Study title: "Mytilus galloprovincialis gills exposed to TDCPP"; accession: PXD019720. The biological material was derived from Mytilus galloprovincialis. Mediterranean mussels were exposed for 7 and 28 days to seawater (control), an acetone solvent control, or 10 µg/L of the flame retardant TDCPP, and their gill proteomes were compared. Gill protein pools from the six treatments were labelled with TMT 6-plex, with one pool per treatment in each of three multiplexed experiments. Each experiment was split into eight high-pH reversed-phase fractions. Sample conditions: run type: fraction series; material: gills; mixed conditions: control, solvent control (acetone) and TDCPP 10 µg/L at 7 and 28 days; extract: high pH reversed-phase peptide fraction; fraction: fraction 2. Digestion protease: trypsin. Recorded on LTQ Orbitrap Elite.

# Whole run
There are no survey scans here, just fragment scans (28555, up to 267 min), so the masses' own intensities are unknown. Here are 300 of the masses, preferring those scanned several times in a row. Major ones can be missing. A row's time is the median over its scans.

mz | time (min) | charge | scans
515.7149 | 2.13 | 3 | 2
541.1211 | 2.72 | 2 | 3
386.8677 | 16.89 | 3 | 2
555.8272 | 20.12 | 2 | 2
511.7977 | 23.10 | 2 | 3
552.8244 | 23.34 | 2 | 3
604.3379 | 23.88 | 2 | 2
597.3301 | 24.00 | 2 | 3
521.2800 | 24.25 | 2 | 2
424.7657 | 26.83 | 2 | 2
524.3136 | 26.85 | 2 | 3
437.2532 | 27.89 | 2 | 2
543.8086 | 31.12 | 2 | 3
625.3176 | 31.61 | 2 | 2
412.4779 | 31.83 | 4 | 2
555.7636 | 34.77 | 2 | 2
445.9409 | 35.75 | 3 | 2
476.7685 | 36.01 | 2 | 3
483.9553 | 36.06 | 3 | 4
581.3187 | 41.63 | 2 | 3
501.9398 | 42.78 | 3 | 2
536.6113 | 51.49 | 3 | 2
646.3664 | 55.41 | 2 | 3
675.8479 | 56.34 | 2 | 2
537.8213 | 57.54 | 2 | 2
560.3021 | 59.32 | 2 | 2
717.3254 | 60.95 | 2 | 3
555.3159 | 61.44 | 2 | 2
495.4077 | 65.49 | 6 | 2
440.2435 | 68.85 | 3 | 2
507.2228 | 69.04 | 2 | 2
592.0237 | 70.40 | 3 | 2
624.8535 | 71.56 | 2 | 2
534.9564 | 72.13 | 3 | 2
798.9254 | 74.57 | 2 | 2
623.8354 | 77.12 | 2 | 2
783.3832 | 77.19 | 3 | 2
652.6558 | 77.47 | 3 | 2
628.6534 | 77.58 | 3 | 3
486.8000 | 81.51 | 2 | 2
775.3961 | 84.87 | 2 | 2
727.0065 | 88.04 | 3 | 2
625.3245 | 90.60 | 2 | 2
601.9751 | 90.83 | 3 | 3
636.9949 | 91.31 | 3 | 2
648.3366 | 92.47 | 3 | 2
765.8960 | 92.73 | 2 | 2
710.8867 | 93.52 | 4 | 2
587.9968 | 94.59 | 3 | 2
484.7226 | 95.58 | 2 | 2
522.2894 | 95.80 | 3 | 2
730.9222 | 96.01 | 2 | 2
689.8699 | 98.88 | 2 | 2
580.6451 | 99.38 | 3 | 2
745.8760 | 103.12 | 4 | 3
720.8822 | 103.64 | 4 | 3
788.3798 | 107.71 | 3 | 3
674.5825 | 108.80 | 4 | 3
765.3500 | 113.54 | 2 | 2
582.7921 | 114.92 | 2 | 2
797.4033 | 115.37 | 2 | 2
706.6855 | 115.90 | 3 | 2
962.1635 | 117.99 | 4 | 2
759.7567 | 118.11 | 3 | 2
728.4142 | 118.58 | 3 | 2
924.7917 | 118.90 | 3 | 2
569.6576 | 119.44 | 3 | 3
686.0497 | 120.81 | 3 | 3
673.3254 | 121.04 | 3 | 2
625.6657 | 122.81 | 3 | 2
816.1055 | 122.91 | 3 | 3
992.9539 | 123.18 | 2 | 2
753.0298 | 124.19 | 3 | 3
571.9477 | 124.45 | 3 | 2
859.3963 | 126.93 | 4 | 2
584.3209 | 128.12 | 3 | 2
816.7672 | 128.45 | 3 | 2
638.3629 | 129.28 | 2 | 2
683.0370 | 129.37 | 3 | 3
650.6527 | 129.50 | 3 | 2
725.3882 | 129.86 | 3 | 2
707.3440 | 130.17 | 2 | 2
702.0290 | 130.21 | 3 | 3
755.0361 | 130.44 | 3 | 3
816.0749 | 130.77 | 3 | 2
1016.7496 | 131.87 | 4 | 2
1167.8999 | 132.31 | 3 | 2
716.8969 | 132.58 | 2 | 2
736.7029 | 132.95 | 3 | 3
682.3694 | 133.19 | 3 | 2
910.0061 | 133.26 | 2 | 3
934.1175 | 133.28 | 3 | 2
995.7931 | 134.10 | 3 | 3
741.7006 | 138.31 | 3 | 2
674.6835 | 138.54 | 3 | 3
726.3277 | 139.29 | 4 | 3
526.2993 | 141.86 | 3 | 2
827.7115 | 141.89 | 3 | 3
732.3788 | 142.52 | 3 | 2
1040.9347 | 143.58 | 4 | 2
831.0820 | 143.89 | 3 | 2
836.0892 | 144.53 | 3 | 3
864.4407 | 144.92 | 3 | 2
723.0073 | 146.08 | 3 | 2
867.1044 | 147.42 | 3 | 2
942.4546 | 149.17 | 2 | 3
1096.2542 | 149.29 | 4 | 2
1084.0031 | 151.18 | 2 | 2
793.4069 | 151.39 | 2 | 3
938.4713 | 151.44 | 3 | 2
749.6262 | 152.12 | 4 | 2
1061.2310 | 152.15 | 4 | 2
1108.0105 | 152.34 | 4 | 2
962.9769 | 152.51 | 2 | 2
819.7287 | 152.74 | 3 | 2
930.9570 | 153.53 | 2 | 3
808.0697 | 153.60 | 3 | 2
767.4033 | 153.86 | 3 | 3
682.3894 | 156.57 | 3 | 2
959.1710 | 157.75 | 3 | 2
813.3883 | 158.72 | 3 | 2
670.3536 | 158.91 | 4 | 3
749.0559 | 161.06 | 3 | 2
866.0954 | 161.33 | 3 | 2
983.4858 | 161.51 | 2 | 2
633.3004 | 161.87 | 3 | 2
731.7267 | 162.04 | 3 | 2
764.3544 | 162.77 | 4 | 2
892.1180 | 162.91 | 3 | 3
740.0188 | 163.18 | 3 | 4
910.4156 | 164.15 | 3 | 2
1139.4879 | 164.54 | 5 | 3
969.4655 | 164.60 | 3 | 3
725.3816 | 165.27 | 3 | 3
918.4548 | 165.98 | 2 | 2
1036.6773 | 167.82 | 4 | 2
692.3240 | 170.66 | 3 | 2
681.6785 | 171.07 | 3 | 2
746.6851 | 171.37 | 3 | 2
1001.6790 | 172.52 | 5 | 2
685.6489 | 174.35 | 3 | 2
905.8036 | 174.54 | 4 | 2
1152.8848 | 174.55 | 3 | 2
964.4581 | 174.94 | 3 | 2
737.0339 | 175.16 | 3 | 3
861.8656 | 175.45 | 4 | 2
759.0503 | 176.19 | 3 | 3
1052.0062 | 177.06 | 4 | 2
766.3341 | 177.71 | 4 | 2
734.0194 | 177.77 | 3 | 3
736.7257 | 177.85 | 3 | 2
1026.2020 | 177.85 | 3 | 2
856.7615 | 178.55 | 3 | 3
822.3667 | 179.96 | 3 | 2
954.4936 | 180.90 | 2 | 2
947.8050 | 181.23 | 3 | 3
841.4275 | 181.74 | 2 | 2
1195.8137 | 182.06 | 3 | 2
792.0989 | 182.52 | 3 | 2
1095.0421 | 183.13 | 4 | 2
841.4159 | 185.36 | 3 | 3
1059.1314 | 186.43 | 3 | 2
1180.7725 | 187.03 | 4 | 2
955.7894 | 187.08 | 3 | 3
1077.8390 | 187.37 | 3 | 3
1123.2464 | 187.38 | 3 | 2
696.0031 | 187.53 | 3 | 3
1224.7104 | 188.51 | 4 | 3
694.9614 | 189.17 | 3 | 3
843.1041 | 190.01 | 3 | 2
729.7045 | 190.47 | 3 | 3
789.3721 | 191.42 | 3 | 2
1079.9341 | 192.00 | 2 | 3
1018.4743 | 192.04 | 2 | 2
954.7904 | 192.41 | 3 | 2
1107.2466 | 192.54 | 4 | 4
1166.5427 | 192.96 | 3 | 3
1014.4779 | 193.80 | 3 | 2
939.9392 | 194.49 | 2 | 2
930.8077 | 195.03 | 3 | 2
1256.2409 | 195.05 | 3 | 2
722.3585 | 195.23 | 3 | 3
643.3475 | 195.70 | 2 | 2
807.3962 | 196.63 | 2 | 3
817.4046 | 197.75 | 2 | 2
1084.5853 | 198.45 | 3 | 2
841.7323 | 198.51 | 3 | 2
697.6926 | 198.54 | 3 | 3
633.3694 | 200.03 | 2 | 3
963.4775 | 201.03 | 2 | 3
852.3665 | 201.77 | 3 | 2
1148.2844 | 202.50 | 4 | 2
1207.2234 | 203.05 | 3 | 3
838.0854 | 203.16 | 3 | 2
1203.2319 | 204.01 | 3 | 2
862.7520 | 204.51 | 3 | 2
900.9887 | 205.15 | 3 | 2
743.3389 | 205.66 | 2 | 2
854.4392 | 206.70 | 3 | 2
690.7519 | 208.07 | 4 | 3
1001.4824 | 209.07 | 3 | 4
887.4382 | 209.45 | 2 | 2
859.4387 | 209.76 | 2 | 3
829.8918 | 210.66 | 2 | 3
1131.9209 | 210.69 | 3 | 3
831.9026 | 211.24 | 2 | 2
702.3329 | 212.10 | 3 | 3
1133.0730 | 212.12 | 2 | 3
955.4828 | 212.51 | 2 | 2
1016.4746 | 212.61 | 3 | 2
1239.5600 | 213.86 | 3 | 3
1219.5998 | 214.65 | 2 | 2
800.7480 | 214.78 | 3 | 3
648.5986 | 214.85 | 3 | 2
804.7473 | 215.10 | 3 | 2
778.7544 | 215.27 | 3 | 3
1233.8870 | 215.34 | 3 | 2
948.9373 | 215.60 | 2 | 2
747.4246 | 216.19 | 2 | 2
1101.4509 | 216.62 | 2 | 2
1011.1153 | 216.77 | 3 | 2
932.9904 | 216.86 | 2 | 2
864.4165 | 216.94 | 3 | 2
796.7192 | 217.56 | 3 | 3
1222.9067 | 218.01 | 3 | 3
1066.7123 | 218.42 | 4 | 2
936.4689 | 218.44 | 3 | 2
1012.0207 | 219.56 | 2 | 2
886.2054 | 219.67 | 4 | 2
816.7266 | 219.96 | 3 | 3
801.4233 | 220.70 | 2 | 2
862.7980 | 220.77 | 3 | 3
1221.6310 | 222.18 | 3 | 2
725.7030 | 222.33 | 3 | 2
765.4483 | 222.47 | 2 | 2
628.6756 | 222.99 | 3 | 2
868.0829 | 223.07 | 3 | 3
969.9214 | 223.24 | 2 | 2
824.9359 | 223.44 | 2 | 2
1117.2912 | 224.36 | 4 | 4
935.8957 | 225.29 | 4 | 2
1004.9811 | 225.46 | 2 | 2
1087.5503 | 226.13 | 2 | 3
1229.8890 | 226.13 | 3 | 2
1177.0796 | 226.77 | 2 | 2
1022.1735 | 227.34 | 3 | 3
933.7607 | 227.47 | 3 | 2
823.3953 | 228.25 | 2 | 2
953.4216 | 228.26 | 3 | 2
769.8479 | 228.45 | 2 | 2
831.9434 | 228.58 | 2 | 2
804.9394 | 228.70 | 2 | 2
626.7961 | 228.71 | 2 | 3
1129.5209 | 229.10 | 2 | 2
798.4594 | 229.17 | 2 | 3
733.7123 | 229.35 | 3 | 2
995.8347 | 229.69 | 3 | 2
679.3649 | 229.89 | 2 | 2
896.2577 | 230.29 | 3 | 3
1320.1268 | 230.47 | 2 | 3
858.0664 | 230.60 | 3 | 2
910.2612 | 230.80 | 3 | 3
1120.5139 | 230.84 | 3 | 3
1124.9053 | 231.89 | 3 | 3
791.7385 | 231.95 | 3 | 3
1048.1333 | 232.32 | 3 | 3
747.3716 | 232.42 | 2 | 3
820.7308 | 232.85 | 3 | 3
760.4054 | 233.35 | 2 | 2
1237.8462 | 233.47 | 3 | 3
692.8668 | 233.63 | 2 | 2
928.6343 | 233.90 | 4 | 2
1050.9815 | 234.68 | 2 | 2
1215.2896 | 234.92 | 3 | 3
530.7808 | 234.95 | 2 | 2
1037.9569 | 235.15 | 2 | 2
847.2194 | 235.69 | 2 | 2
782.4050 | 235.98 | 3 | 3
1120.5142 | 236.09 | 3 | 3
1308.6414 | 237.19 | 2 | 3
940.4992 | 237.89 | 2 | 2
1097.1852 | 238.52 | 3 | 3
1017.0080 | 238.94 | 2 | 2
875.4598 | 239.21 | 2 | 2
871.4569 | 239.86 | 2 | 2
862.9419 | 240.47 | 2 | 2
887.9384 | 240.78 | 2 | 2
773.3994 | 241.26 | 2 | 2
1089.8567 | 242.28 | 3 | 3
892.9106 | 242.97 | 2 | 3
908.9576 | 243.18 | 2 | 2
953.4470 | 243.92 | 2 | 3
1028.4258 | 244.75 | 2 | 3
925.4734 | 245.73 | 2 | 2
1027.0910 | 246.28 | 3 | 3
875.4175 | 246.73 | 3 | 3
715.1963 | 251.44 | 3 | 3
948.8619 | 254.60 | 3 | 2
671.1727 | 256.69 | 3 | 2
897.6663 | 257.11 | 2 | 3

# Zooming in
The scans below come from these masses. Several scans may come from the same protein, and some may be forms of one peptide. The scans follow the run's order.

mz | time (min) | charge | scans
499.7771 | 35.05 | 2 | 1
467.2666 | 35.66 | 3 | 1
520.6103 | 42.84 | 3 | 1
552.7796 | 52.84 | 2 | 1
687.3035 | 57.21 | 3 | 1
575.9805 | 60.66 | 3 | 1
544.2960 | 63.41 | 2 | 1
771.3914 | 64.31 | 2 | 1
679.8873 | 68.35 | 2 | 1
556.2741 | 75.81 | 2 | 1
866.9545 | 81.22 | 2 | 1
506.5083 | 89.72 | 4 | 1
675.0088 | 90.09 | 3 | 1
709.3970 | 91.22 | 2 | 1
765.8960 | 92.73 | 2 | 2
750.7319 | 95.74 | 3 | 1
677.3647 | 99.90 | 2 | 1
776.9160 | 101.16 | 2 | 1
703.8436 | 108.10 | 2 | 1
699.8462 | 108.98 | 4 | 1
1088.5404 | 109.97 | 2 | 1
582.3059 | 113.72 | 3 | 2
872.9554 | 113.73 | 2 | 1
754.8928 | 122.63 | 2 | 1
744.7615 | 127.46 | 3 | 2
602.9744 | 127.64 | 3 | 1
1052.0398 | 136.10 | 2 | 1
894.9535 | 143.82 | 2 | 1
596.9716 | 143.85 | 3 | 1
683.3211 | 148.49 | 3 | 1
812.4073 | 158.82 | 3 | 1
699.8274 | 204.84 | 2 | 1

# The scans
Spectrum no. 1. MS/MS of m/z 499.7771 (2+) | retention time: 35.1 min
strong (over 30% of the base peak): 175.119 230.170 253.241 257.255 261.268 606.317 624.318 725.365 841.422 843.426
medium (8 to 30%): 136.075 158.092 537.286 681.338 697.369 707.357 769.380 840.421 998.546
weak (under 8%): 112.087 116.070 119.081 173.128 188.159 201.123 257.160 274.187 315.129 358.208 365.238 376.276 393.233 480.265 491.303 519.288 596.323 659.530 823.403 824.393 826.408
Top hit: (tmt)-YSGSTVR
Chance of being right: 0.99
Next best: nothing close
Fragment annotation: y1 at 175.119; b5 at 725.365; tag ion at 230.170; b4 at 624.318; y6 at 606.317; a5 at 697.369; b5-H2O at 707.357; b3 at 537.286; parent at 998.546; y1-NH3 at 158.092; imm(Y) at 136.075; b1 at 393.233; a1 at 365.238; y2-NH3 at 257.160; a4 at 596.323; y2 at 274.187; y5 at 519.288; b2 at 480.265; y3-NH3 at 358.208; imm(R-NH3) at 112.087

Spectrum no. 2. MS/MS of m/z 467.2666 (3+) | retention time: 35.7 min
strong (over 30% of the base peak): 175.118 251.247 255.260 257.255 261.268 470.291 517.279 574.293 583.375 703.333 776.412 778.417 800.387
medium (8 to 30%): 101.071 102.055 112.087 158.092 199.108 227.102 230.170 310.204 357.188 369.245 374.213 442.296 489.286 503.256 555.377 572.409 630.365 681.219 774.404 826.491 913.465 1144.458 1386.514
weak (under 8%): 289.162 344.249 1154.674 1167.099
Top hit: (tmt)-RTIPEAEQAR
Chance of being right: 0.99
Next best: nothing close
Fragment annotation: y7 at 800.387; y1 at 175.118; y6 at 703.333; y5 at 574.293; b2-NH3 at 470.291; b3-NH3 at 583.375; tag ion at 230.170; y1-NH3 at 158.092; y3 at 374.213; y4 at 503.256; b5 at 826.491; y8 at 913.465; int PE-CO at 199.108; imm(E) at 102.055; imm(R-NH3) at 112.087; y3-NH3 at 357.188; imm(Q) at 101.071; a3 at 572.409; int PE at 227.102

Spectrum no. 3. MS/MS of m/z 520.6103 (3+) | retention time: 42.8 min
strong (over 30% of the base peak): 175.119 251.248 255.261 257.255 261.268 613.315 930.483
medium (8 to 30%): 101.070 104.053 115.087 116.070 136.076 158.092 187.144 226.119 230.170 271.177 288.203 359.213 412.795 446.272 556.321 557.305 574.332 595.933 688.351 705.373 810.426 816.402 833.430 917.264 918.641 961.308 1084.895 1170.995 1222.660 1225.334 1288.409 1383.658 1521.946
Top hit: (tmt)-ERDPQMQGTIR
Chance of being right: 0.99
Next best: nothing close
Fragment annotation: y8 at 930.483; b3-NH3 at 613.315; y1 at 175.119; y6 at 705.373; tag ion at 230.170; y5 at 574.332; y5-NH3 at 557.305; int PQ at 226.119; y7-NH3 at 816.402; y4 at 446.272; y7 at 833.430; y6-NH3 at 688.351; imm(M) at 104.053; y1-NH3 at 158.092; imm(Q) at 101.070; y2-NH3 at 271.177; b1 at 359.213; y2 at 288.203; y5-H2O at 556.321

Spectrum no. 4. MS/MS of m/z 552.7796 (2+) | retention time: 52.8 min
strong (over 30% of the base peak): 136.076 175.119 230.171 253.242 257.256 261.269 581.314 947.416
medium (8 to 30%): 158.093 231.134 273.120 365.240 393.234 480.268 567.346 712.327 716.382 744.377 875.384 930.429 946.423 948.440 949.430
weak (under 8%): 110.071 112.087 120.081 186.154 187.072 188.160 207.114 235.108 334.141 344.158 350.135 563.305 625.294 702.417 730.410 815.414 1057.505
Top hit: (tmt)-YSTYADR
Chance of being right: 0.99
Next best: nothing close
Fragment annotation: tag ion at 230.171; y1 at 175.119; imm(Y) at 136.076; b3 at 581.314; b4 at 744.377; y6 at 712.327; a4 at 716.382; b2 at 480.268; a1 at 365.240; y1-NH3 at 158.093; b1 at 393.234; y2-NH3 at 273.120; b3-H2O at 563.305; b5 at 815.414; y3-NH3 at 344.158; imm(R-NH3) at 112.087; y5 at 625.294; int YAD at 350.135

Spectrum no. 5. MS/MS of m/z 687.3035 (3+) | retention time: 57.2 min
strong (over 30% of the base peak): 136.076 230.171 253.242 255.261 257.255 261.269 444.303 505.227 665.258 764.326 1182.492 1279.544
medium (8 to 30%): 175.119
Top hit: (tmt)-C(cam)DC(cam)VPGYTGESC(cam)NRR
Chance of being right: 0.90
Next best: nothing close
Fragment annotation: b3 at 665.258; y11-NH3 at 1279.544; b4 at 764.326; imm(Y) at 136.076; b2 at 505.227; tag ion at 230.171; y1 at 175.119

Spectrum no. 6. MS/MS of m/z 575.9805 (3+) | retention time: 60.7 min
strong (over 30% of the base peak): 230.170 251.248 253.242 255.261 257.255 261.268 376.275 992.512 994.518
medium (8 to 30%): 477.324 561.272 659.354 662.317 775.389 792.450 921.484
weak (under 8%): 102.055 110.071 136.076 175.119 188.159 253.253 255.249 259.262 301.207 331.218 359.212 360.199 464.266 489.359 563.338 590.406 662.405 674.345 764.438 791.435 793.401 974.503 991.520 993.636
Top hit: (tmt)-AATGEVSESTSTK(tmt)
Chance of being right: 0.90
Next best: nothing close
Fragment annotation: tag ion at 230.170; y1 at 376.275; b5 at 659.354; y2 at 477.324; b1 at 301.207; b8 at 974.503; imm(E) at 102.055

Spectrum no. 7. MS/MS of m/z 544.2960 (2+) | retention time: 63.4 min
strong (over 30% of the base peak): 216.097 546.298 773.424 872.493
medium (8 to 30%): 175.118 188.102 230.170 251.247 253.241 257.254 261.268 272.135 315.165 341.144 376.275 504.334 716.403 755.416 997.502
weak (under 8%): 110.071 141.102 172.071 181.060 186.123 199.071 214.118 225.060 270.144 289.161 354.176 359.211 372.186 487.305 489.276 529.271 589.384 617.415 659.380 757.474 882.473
Top hit: TNVGGIGSIGGR
Chance of being right: 0.99
Next best: nothing close
Fragment annotation: y9 at 773.424; b2 at 216.097; y10 at 872.493; y6 at 546.298; y8 at 716.403; b3 at 315.165; a2 at 188.102; y1 at 175.118; y3-NH3 at 272.135; y9-H2O at 755.416; b2-NH3 at 199.071; y3 at 289.161; b4 at 372.186; y7 at 659.380; b4-H2O at 354.176; int NV at 214.118; y5 at 489.276; int NV-CO at 186.123; y6-NH3 at 529.271

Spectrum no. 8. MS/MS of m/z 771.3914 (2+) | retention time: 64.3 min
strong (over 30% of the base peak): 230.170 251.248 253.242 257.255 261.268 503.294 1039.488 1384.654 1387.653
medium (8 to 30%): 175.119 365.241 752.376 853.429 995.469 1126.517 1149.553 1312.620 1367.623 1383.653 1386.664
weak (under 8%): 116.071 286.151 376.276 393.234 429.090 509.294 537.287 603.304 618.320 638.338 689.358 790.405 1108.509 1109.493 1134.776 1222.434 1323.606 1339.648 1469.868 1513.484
Top hit: (tmt)-YGSTNTADSLQR
Chance of being right: 0.99
Next best: nothing close
Fragment annotation: y4 at 503.294; tag ion at 230.170; b8 at 1039.488; y11 at 1149.553; y1 at 175.119; b5 at 752.376; b9 at 1126.517; a1 at 365.241; b6 at 853.429; b1 at 393.234; y6 at 689.358; y2-NH3 at 286.151; b4 at 638.338; b9-H2O at 1108.509; y5 at 618.320; a3 at 509.294; b3 at 537.287; b9-NH3 at 1109.493; y7 at 790.405

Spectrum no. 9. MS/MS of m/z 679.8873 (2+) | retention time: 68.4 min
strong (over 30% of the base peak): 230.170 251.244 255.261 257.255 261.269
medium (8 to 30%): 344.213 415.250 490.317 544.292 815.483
Top hit: (tmt)-NAEPLDNK(tmt)
Chance of being right: 0.80
Next best: something unlisted, 0.20
Fragment annotation: tag ion at 230.170; y5 at 815.483; y2 at 490.317; b3 at 544.292; b1 at 344.213; b2 at 415.250

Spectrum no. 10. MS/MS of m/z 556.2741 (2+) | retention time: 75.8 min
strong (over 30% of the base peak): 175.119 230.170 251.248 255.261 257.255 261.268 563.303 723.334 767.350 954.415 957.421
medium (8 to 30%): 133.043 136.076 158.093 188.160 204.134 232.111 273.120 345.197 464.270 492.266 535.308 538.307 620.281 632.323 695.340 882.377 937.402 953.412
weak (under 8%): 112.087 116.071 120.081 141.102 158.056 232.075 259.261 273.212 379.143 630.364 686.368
Top hit: (tmt)-DFAC(cam)VDR
Chance of being right: 0.98
Next best: nothing close
Fragment annotation: y1 at 175.119; y6 at 767.350; b3 at 563.303; b4 at 723.334; tag ion at 230.170; a4 at 695.340; b2 at 492.266; b1 at 345.197; imm(C(cam)) at 133.043; y1-NH3 at 158.093; y2-NH3 at 273.120; a3 at 535.308; y5 at 620.281; a2 at 464.270; imm(F) at 120.081; imm(R-NH3) at 112.087; int FAC(cam) at 379.143

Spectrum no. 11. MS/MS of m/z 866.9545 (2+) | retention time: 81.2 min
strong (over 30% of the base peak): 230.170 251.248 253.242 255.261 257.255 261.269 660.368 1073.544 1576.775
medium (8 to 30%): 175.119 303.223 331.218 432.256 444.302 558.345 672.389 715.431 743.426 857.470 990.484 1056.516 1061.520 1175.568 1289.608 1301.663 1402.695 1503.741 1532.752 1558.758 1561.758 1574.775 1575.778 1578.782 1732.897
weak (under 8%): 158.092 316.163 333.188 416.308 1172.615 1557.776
Top hit: (tmt)-TLNNANTDVEVTGR
Chance of being right: 0.99
Next best: nothing close
Fragment annotation: y6 at 660.368; b8 at 1073.544; tag ion at 230.170; b1 at 331.218; y13 at 1402.695; y12 at 1289.608; b4 at 672.389; b5 at 743.426; b3 at 558.345; y11 at 1175.568; parent at 1732.897; a1 at 303.223; y4 at 432.256; y10 at 1061.520; y1 at 175.119; b2 at 444.302; b8-NH3 at 1056.516; y9 at 990.484; b10 at 1301.663; b6 at 857.470; a5 at 715.431; y3-NH3 at 316.163; b9 at 1172.615; a2 at 416.308; y1-NH3 at 158.092; y3 at 333.188

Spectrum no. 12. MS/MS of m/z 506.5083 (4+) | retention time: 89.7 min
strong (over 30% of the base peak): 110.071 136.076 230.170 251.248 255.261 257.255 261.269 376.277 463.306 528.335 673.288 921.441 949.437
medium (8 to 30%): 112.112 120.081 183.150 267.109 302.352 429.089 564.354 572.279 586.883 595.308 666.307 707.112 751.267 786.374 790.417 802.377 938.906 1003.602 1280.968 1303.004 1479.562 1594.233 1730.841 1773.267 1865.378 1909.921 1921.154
Top hit: TREGNDLYHEMITSK(tmt)
Chance of being right: 0.99
Next best: nothing close
Fragment annotation: b8 at 949.437; imm(H) at 110.071; tag ion at 230.170; b6 at 673.288; imm(Y) at 136.076; y2 at 463.306; a8 at 921.441; y1 at 376.277; b7 at 786.374; y3 at 564.354; int HE at 267.109

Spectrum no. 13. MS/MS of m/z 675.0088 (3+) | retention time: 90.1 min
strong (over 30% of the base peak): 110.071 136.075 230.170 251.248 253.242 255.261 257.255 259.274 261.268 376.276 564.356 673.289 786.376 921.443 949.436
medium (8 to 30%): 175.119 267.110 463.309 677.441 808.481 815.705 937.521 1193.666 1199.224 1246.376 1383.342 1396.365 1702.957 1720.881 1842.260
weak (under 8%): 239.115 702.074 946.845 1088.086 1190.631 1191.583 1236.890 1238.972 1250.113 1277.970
Same neutral mass as scan 12, at another charge and at about the same time. The peaks in common include that scan's b6, b7, b8, y1, y2 and y3.
Top hit: TREGNDLYHEMITSK(tmt)
Chance of being right: 0.99
Next best: nothing close
Fragment annotation: b8 at 949.436; imm(H) at 110.071; b6 at 673.289; a8 at 921.443; b7 at 786.376; y3 at 564.356; tag ion at 230.170; imm(Y) at 136.075; y1 at 376.276; y6 at 937.521; y5 at 808.481; y4 at 677.441; y2 at 463.309; int HE at 267.110; int HE-CO at 239.115

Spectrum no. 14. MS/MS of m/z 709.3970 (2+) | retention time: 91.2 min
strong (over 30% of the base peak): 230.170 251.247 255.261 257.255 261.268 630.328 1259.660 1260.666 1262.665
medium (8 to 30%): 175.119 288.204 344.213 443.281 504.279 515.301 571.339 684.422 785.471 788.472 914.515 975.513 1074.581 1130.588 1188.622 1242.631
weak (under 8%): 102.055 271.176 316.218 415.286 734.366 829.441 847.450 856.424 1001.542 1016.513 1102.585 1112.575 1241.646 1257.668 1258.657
Top hit: (tmt)-NVQLTESEIR
Chance of being right: 0.99
Next best: nothing close
Fragment annotation: tag ion at 230.170; b3 at 571.339; y1 at 175.119; y2 at 288.204; b1 at 344.213; b8 at 1130.588; y8 at 975.513; y4 at 504.279; y9 at 1074.581; b2 at 443.281; b4 at 684.422; b6 at 914.515; b5 at 785.471; a1 at 316.218; a2 at 415.286; y2-NH3 at 271.176; b8-H2O at 1112.575; y7 at 847.450; b7 at 1001.542; y6 at 734.366; y7-H2O at 829.441; imm(E) at 102.055

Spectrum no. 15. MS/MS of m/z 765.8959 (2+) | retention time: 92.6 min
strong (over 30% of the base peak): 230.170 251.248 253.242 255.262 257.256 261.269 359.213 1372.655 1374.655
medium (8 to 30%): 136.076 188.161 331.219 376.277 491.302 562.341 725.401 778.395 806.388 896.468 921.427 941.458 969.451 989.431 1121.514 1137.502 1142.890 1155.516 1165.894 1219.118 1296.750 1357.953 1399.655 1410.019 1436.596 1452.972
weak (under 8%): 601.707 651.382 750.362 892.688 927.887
Top hit: (tmt)-EFEGNYADK(tmt)
Chance of being right: 0.95
Next best: nothing close
Fragment annotation: tag ion at 230.170; b1 at 359.213; a1 at 331.219; y1 at 376.277; b8 at 1155.516; b5 at 806.388; y6 at 896.468; b6 at 969.451; a6 at 941.458; imm(Y) at 136.076; a5 at 778.395; y3 at 562.341; b8-H2O at 1137.502; y2 at 491.302; y4 at 725.401

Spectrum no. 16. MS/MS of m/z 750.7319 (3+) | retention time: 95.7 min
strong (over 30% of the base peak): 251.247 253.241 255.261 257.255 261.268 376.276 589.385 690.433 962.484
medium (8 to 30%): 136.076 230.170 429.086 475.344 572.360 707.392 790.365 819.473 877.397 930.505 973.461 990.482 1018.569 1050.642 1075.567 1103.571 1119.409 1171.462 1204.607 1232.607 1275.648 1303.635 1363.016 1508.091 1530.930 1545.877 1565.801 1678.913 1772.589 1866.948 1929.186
Top hit: (tmt)-RC(cam)EDSLLEAQETNVK(tmt)
Chance of being right: 0.99
Next best: nothing close
Fragment annotation: y4 at 690.433; y1 at 376.276; a6 at 962.484; y3 at 589.385; b8 at 1232.607; tag ion at 230.170; y5 at 819.473; b5 at 877.397; b6 at 990.482; y2 at 475.344; b4 at 790.365; b9 at 1303.635; a8 at 1204.607; a7 at 1075.567; b7 at 1103.571; y7 at 1018.569; b6-NH3 at 973.461; y3-NH3 at 572.360; y6-NH3 at 930.505; a9 at 1275.648

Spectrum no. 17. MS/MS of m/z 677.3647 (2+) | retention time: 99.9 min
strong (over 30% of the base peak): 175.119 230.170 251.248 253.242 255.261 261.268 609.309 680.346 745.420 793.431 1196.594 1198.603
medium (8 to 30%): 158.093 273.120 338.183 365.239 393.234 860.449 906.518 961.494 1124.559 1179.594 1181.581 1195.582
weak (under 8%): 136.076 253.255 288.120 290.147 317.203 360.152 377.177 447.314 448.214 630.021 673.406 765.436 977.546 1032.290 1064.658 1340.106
Top hit: (tmt)-YTDAIIASDR
Chance of being right: 0.99
Next best: nothing close
Fragment annotation: b4 at 680.346; b5 at 793.431; tag ion at 230.170; y1 at 175.119; y7 at 745.420; b3 at 609.309; y9 at 961.494; b6 at 906.518; y8 at 860.449; y2-NH3 at 273.120; a1 at 365.239; y1-NH3 at 158.093; b1 at 393.234; int TDA at 288.120; y3-NH3 at 360.152; y2 at 290.147; y4 at 448.214; b7 at 977.546; imm(Y) at 136.076; y3 at 377.177; a5 at 765.436

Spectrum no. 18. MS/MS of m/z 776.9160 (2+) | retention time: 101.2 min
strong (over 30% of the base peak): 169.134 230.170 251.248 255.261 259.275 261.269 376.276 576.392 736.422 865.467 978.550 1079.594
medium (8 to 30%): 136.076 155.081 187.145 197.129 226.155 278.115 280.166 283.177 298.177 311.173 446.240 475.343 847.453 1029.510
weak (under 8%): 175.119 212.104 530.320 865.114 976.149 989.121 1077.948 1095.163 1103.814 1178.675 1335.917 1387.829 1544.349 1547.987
Top hit: YGGPVTIEC(cam)TVK(tmt)
Chance of being right: 0.99
Next best: nothing close
Fragment annotation: y5 at 865.467; y4 at 736.422; y6 at 978.550; y7 at 1079.594; y1 at 376.276; int PV-CO at 169.134; tag ion at 230.170; y3 at 576.392; imm(Y) at 136.076; y2 at 475.343; b3 at 278.115; y5-H2O at 847.453; int PV at 197.129; int GP at 155.081; int PVT-H2O at 280.166; int GGPV at 311.173; int PVT at 298.177; y8 at 1178.675; int GGP at 212.104

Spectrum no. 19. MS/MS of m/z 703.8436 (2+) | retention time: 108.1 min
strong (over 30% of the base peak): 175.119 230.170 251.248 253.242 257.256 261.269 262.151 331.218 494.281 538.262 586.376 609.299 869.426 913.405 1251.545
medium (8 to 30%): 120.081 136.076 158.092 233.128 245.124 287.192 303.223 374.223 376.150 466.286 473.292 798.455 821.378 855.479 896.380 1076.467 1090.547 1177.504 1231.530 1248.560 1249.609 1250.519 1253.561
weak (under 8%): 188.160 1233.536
Top hit: (tmt)-TYPYDFESR
Chance of being right: 0.99
Next best: nothing close
Fragment annotation: b5 at 869.426; y4 at 538.262; y1 at 175.119; tag ion at 230.170; y7 at 913.405; b2 at 494.281; b1 at 331.218; y2 at 262.151; int PYD at 376.150; y8 at 1076.467; imm(Y) at 136.076; imm(F) at 120.081; a1 at 303.223; y1-NH3 at 158.092; y2-NH3 at 245.124; a2 at 466.286; y7-NH3 at 896.380

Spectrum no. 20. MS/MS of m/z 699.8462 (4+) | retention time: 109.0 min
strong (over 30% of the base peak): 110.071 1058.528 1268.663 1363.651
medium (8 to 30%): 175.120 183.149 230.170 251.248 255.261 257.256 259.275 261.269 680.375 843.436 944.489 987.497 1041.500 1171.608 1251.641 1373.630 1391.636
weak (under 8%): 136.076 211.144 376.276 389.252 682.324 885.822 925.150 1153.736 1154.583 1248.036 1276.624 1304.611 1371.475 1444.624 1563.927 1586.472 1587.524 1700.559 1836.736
Top hit: (tmt)-DREELDETSSHPLNTYQYLTR
Chance of being right: 0.99
Next best: nothing close
Fragment annotation: imm(H) at 110.071; y8 at 1058.528; y10 at 1268.663; a10 at 1363.651; y7 at 944.489; y6 at 843.436; b10 at 1391.636; y9 at 1171.608; int PL-CO at 183.149; b10-H2O at 1373.630; tag ion at 230.170; y1 at 175.120; b6 at 987.497; y8-NH3 at 1041.500; y10-NH3 at 1251.641; y5 at 680.375; b9 at 1304.611; y9-NH3 at 1154.583; imm(Y) at 136.076; y3 at 389.252; a9 at 1276.624; int PL at 211.144

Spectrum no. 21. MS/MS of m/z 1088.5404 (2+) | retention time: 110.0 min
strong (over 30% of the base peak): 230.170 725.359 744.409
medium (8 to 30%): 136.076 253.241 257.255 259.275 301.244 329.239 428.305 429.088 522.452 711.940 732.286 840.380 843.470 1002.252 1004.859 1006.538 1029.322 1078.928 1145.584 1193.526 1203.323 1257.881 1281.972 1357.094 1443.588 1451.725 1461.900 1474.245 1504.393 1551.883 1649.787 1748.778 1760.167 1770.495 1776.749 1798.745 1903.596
Top hit: (tmt)-VVSGGDVYQTTN(deam)GGSSVYR
Chance of being right: 0.90
Next best: nothing close
Fragment annotation: y7 at 725.359; tag ion at 230.170; b6 at 744.409; a1 at 301.244; y17 at 1748.778; y8 at 840.380; b8 at 1006.538; b12 at 1451.725; b1 at 329.239; b7 at 843.470; b2 at 428.305; imm(Y) at 136.076

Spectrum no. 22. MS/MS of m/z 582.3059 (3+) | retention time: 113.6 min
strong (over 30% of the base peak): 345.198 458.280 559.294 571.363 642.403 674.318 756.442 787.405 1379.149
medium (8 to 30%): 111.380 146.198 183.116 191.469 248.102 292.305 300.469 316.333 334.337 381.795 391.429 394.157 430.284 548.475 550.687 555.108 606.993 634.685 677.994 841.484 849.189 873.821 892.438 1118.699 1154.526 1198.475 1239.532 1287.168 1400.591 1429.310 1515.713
Top hit: (tmt)-DLLANSDIDNGNVR
Chance of being right: 0.99
Next best: nothing close
Fragment annotation: y6 at 674.318; b3 at 571.363; y7 at 787.405; b2 at 458.280; y5 at 559.294; b4 at 642.403; b1 at 345.198; b5 at 756.442; a2 at 430.284

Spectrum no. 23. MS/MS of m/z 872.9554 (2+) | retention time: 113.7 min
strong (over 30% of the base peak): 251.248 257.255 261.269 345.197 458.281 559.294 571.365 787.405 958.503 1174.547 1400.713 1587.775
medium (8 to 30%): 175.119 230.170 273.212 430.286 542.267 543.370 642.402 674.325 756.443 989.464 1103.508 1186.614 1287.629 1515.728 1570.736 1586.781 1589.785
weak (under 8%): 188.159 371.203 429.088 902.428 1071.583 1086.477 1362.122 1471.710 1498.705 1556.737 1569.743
The same neutral mass as scan 22, in a different charge state and at about the same time. The peaks in common include that scan's b1, b2, b3, b4, b5, y5, y6 and y7.
Top hit: (tmt)-DLLANSDIDNGNVR
Chance of being right: 0.99
Next best: nothing close
Fragment annotation: y5 at 559.294; b1 at 345.197; y7 at 787.405; y13 at 1400.713; y11 at 1174.547; b2 at 458.281; b3 at 571.365; b7 at 958.503; y12 at 1287.629; a2 at 430.286; tag ion at 230.170; b4 at 642.402; y1 at 175.119; y10 at 1103.508; b9 at 1186.614; y9 at 989.464; b5 at 756.443; a3 at 543.370; y5-NH3 at 542.267; y6 at 674.325; b8 at 1071.583; y10-NH3 at 1086.477; y3-NH3 at 371.203; y8 at 902.428; b12 at 1471.710

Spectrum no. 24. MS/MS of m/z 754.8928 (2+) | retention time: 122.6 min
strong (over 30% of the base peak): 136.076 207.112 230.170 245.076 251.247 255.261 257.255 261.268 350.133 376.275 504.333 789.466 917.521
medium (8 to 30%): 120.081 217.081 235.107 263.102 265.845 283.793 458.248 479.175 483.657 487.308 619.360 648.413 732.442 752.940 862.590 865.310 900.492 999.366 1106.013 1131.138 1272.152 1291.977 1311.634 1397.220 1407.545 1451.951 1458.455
Top hit: SFDELQGLDQK(tmt)
Chance of being right: 0.99
Next best: nothing close
Fragment annotation: y5 at 789.466; a2 at 207.112; b3 at 350.133; y2 at 504.333; tag ion at 230.170; y6 at 917.521; y1 at 376.275; y6-NH3 at 900.492; y3 at 619.360; y4 at 732.442; y2-NH3 at 487.308; imm(F) at 120.081; b4 at 479.175; b2 at 235.107

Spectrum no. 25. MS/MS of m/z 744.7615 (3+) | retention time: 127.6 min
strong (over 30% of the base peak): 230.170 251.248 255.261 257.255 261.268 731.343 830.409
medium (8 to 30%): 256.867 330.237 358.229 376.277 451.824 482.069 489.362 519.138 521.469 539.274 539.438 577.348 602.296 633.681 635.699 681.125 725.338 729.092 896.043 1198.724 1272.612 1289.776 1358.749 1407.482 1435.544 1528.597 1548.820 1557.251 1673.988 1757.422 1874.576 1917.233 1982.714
Top hit: (tmt)-QEDEVIEEANK(tmt)LK(tmt)
Chance of being right: 0.99
Next best: nothing close
Fragment annotation: tag ion at 230.170; b4 at 731.343; b5 at 830.409; y2 at 489.362; y7 at 1289.776; b3 at 602.296; b9 at 1272.612; y1 at 376.277; b1 at 358.229; a1 at 330.237

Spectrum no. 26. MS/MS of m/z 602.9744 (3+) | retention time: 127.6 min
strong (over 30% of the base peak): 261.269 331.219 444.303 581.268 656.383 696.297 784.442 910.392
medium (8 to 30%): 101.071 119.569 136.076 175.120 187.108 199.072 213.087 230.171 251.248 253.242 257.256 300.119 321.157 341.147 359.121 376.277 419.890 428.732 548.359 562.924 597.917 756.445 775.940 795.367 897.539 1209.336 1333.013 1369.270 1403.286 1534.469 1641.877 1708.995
Top hit: (tmt)-TLPDQLDVDGGEYR
Chance of being right: 0.99
Next best: nothing close
Fragment annotation: b4 at 656.383; b2 at 444.303; y5 at 581.268; b1 at 331.219; y6 at 696.297; b5 at 784.442; y8 at 910.392; tag ion at 230.171; y1 at 175.120; a5 at 756.445; y7 at 795.367; imm(Y) at 136.076; imm(Q) at 101.071; int PD at 213.087; y2-NH3 at 321.157; int PDQ at 341.147; int DGGE at 359.121

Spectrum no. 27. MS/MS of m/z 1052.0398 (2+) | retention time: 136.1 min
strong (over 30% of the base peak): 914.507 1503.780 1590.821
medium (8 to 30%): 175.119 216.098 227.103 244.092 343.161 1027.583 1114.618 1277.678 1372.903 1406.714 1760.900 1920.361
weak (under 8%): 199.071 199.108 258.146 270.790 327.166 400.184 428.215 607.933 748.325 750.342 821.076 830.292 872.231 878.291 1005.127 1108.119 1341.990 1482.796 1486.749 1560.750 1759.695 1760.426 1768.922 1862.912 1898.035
Top hit: NEVGLSPEYSLPTQTLQAR
Chance of being right: 0.99
Next best: nothing close
Fragment annotation: y13 at 1503.780; y14 at 1590.821; y8 at 914.507; y10 at 1114.618; b2 at 244.092; y16 at 1760.900; y11 at 1277.678; a2 at 216.098; y12 at 1406.714; int PE at 227.103; y1 at 175.119; b3 at 343.161; y9 at 1027.583; y13-NH3 at 1486.749; int PT at 199.108; int PTQT at 428.215; b4 at 400.184; int PTQ at 327.166; int GLS at 258.146

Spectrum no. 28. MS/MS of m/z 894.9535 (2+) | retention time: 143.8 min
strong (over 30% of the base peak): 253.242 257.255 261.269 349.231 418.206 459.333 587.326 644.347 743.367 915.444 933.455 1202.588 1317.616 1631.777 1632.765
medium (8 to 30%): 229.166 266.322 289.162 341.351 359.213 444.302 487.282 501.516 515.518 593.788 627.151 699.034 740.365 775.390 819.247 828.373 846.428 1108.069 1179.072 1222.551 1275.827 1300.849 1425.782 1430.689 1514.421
Top hit: (tmt)-ELDGMASLPIDENR
Chance of being right: 0.99
Next best: nothing close
Fragment annotation: y11 at 1202.588; b7 at 933.455; b7-H2O at 915.444; y6 at 743.367; y3 at 418.206; b4 at 644.347; b3 at 587.326; y12 at 1317.616; b5 at 775.390; y13 at 1430.689; b1 at 359.213; b6 at 846.428; a2 at 444.302; y2 at 289.162

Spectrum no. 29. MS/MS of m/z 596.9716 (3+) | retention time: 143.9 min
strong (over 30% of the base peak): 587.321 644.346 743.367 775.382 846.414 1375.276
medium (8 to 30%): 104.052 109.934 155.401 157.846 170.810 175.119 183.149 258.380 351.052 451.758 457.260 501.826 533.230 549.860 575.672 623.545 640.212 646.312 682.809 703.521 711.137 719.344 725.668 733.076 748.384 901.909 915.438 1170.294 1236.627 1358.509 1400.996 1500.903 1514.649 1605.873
The same neutral mass as scan 28, at another charge and at about the same time. The peaks in common include scan 28's b3, b4, b5, b6 and y6.
Top hit: (tmt)-ELDGMASLPIDENR
Chance of being right: 0.99
Next best: nothing close
Fragment annotation: y6 at 743.367; b4 at 644.346; b5 at 775.382; b3 at 587.321; b6 at 846.414; b7-H2O at 915.438; y4 at 533.230; imm(M) at 104.052; y5 at 646.312; y1 at 175.119

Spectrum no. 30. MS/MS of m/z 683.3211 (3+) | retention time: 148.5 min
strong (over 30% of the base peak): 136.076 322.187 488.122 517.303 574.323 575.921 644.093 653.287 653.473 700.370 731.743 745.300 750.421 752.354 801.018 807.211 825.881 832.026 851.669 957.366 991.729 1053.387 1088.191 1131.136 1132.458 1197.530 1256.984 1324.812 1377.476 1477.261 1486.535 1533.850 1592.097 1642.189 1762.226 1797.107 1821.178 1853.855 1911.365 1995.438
Top hit: (tmt)-GVMGYTEDDVVSEDFR
Chance of being right: 0.90
Next best: nothing close
Fragment annotation: b4 at 574.323; b9 at 1197.530; y5 at 653.287; y6 at 752.354; imm(Y) at 136.076; y2 at 322.187; b3 at 517.303

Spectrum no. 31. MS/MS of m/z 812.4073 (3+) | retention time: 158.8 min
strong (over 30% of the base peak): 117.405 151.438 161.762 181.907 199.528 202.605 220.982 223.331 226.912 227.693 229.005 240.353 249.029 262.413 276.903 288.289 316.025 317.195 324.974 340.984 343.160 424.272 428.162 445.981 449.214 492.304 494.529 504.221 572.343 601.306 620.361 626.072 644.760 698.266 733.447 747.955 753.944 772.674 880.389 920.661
Top hit: (tmt)-YVQLPADEC(cam)DTQLLQDAAR
Chance of being right: 0.60
Next best: something unlisted, 0.40
Fragment annotation: b4 at 733.447; b2 at 492.304; b3 at 620.361; y3 at 317.195

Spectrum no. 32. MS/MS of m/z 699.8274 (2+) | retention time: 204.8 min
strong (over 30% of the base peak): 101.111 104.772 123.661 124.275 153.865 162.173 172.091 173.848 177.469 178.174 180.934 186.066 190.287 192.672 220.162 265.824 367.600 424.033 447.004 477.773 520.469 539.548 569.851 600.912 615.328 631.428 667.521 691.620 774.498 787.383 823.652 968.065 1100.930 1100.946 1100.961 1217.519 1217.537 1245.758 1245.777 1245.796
Top hit: not identified

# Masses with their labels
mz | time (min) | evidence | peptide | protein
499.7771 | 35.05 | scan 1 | (tmt)-YSGSTVR | Collagen, type VI, alpha (A0A8B6H779)
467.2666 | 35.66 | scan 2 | (tmt)-RTIPEAEQAR | Collagen, type VI, alpha (A0A8B6H779)
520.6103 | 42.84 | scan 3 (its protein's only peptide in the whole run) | (tmt)-ERDPQMQGTIR | EF-hand domain-containing protein (A0A8B6CV37) (rests on one peptide)
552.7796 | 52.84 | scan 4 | (tmt)-YSTYADR | Collagen, type VI, alpha (A0A8B6H779)
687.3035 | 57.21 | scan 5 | (tmt)-C(cam)DC(cam)VPGYTGESC(cam)NRR | Collagen, type VI, alpha (A0A8B6H779)
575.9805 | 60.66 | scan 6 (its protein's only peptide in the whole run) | (tmt)-AATGEVSESTSTK(tmt) | Beta-taxilin (A0A8B6EQC4) (rests on one peptide)
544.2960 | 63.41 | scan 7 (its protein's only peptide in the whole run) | TNVGGIGSIGGR | Uncharacterized protein (A0A8B6BT83) (rests on one peptide)
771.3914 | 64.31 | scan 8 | (tmt)-YGSTNTADSLQR | Collagen, type VI, alpha (A0A8B6H779)
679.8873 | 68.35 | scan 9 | (tmt)-NAEPLDNK(tmt) (uncertain) | Short-chain collagen C4-like (A0A8B6GWI9), if the peptide is right
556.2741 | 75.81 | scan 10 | (tmt)-DFAC(cam)VDR | Short-chain collagen C4-like (A0A8B6GWI9)
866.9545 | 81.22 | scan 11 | (tmt)-TLNNANTDVEVTGR | Hemicentin (A0A8B6HCL2)
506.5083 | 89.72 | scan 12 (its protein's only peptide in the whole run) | TREGNDLYHEMITSK(tmt) | ATP synthase subunit beta (A0A8B6H7T7) (rests on one peptide)
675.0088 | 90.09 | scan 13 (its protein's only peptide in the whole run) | TREGNDLYHEMITSK(tmt) | ATP synthase subunit beta (A0A8B6H7T7) (rests on one peptide)
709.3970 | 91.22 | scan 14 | (tmt)-NVQLTESEIR | Serine/threonine-protein phosphatase (A0A8B6EJ43)
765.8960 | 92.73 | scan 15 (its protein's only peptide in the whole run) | (tmt)-EFEGNYADK(tmt) | Uncharacterized protein (A0A8B6FJG2) (rests on one peptide)
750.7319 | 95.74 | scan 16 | (tmt)-RC(cam)EDSLLEAQETNVK(tmt) | Uncharacterized protein (A0A8B6FD06)
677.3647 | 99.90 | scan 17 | (tmt)-YTDAIIASDR | Uncharacterized protein (A0A8B6FD06)
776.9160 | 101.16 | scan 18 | YGGPVTIEC(cam)TVK(tmt) | Collagen, type VI, alpha (A0A8B6H779)
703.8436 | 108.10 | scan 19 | (tmt)-TYPYDFESR | Uncharacterized protein (A0A8B6FD06)
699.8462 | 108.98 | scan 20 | (tmt)-DREELDETSSHPLNTYQYLTR | Collagen, type VI, alpha (A0A8B6H779)
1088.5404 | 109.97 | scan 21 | (tmt)-VVSGGDVYQTTN(deam)GGSSVYR | Hemicentin (A0A8B6HCL2)
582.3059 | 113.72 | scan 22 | (tmt)-DLLANSDIDNGNVR | Collagen, type VI, alpha (A0A8B6H779)
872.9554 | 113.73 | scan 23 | (tmt)-DLLANSDIDNGNVR | Collagen, type VI, alpha (A0A8B6H779)
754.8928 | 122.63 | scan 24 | SFDELQGLDQK(tmt) | Collagen, type VI, alpha (A0A8B6H779)
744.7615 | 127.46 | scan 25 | (tmt)-QEDEVIEEANK(tmt)LK(tmt) | Collagen, type VI, alpha (A0A8B6H779)
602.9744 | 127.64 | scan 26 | (tmt)-TLPDQLDVDGGEYR | Collagen, type VI, alpha (A0A8B6H779)
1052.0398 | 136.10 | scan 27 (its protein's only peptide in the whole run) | NEVGLSPEYSLPTQTLQAR | Neural cell adhesion molecule (A0A8B6EE91) (rests on one peptide)
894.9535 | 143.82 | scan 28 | (tmt)-ELDGMASLPIDENR | Collagen, type VI, alpha (A0A8B6H779)
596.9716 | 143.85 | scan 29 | (tmt)-ELDGMASLPIDENR | Collagen, type VI, alpha (A0A8B6H779)
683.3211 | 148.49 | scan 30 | (tmt)-GVMGYTEDDVVSEDFR | Glyceraldehyde-3-phosphate dehydrogenase (A0A8B6DZ81)
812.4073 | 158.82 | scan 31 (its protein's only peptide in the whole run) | (tmt)-YVQLPADEC(cam)DTQLLQDAAR (uncertain) | U6 snRNA-associated Sm-like protein LSm2 (A0A8B6G5B6), if the peptide is right (rests on one peptide)
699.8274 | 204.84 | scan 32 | unknown | -

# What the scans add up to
- Scans 1, 2, 4, 5, 8, 18, 20, 22, 23, 24, 25, 26, 28 and 29: 12 peptides of Collagen, type VI, alpha (MGAL_10B022863, A0A8B6H779). These scans cover residues 2022-2035, 2574-2585, 2835-2855, 2901-2912, 2940-2946, 3221-3230, 4434-4447, 4573-4583, 4722-4735, 5183-5189, 5793-5807 and 5925-5937 of its 6443 residues.
- Scans 11 and 21: 2 peptides of Hemicentin (MGAL_10B039176, A0A8B6HCL2). These scans cover residues 3184-3197 and 4247-4265 of its 4279 residues.
- Scans 16, 17 and 19: 3 peptides of Uncharacterized protein (MGAL_10B005399, A0A8B6FD06). These scans cover residues 57-71 and 491-509 of its 596 residues.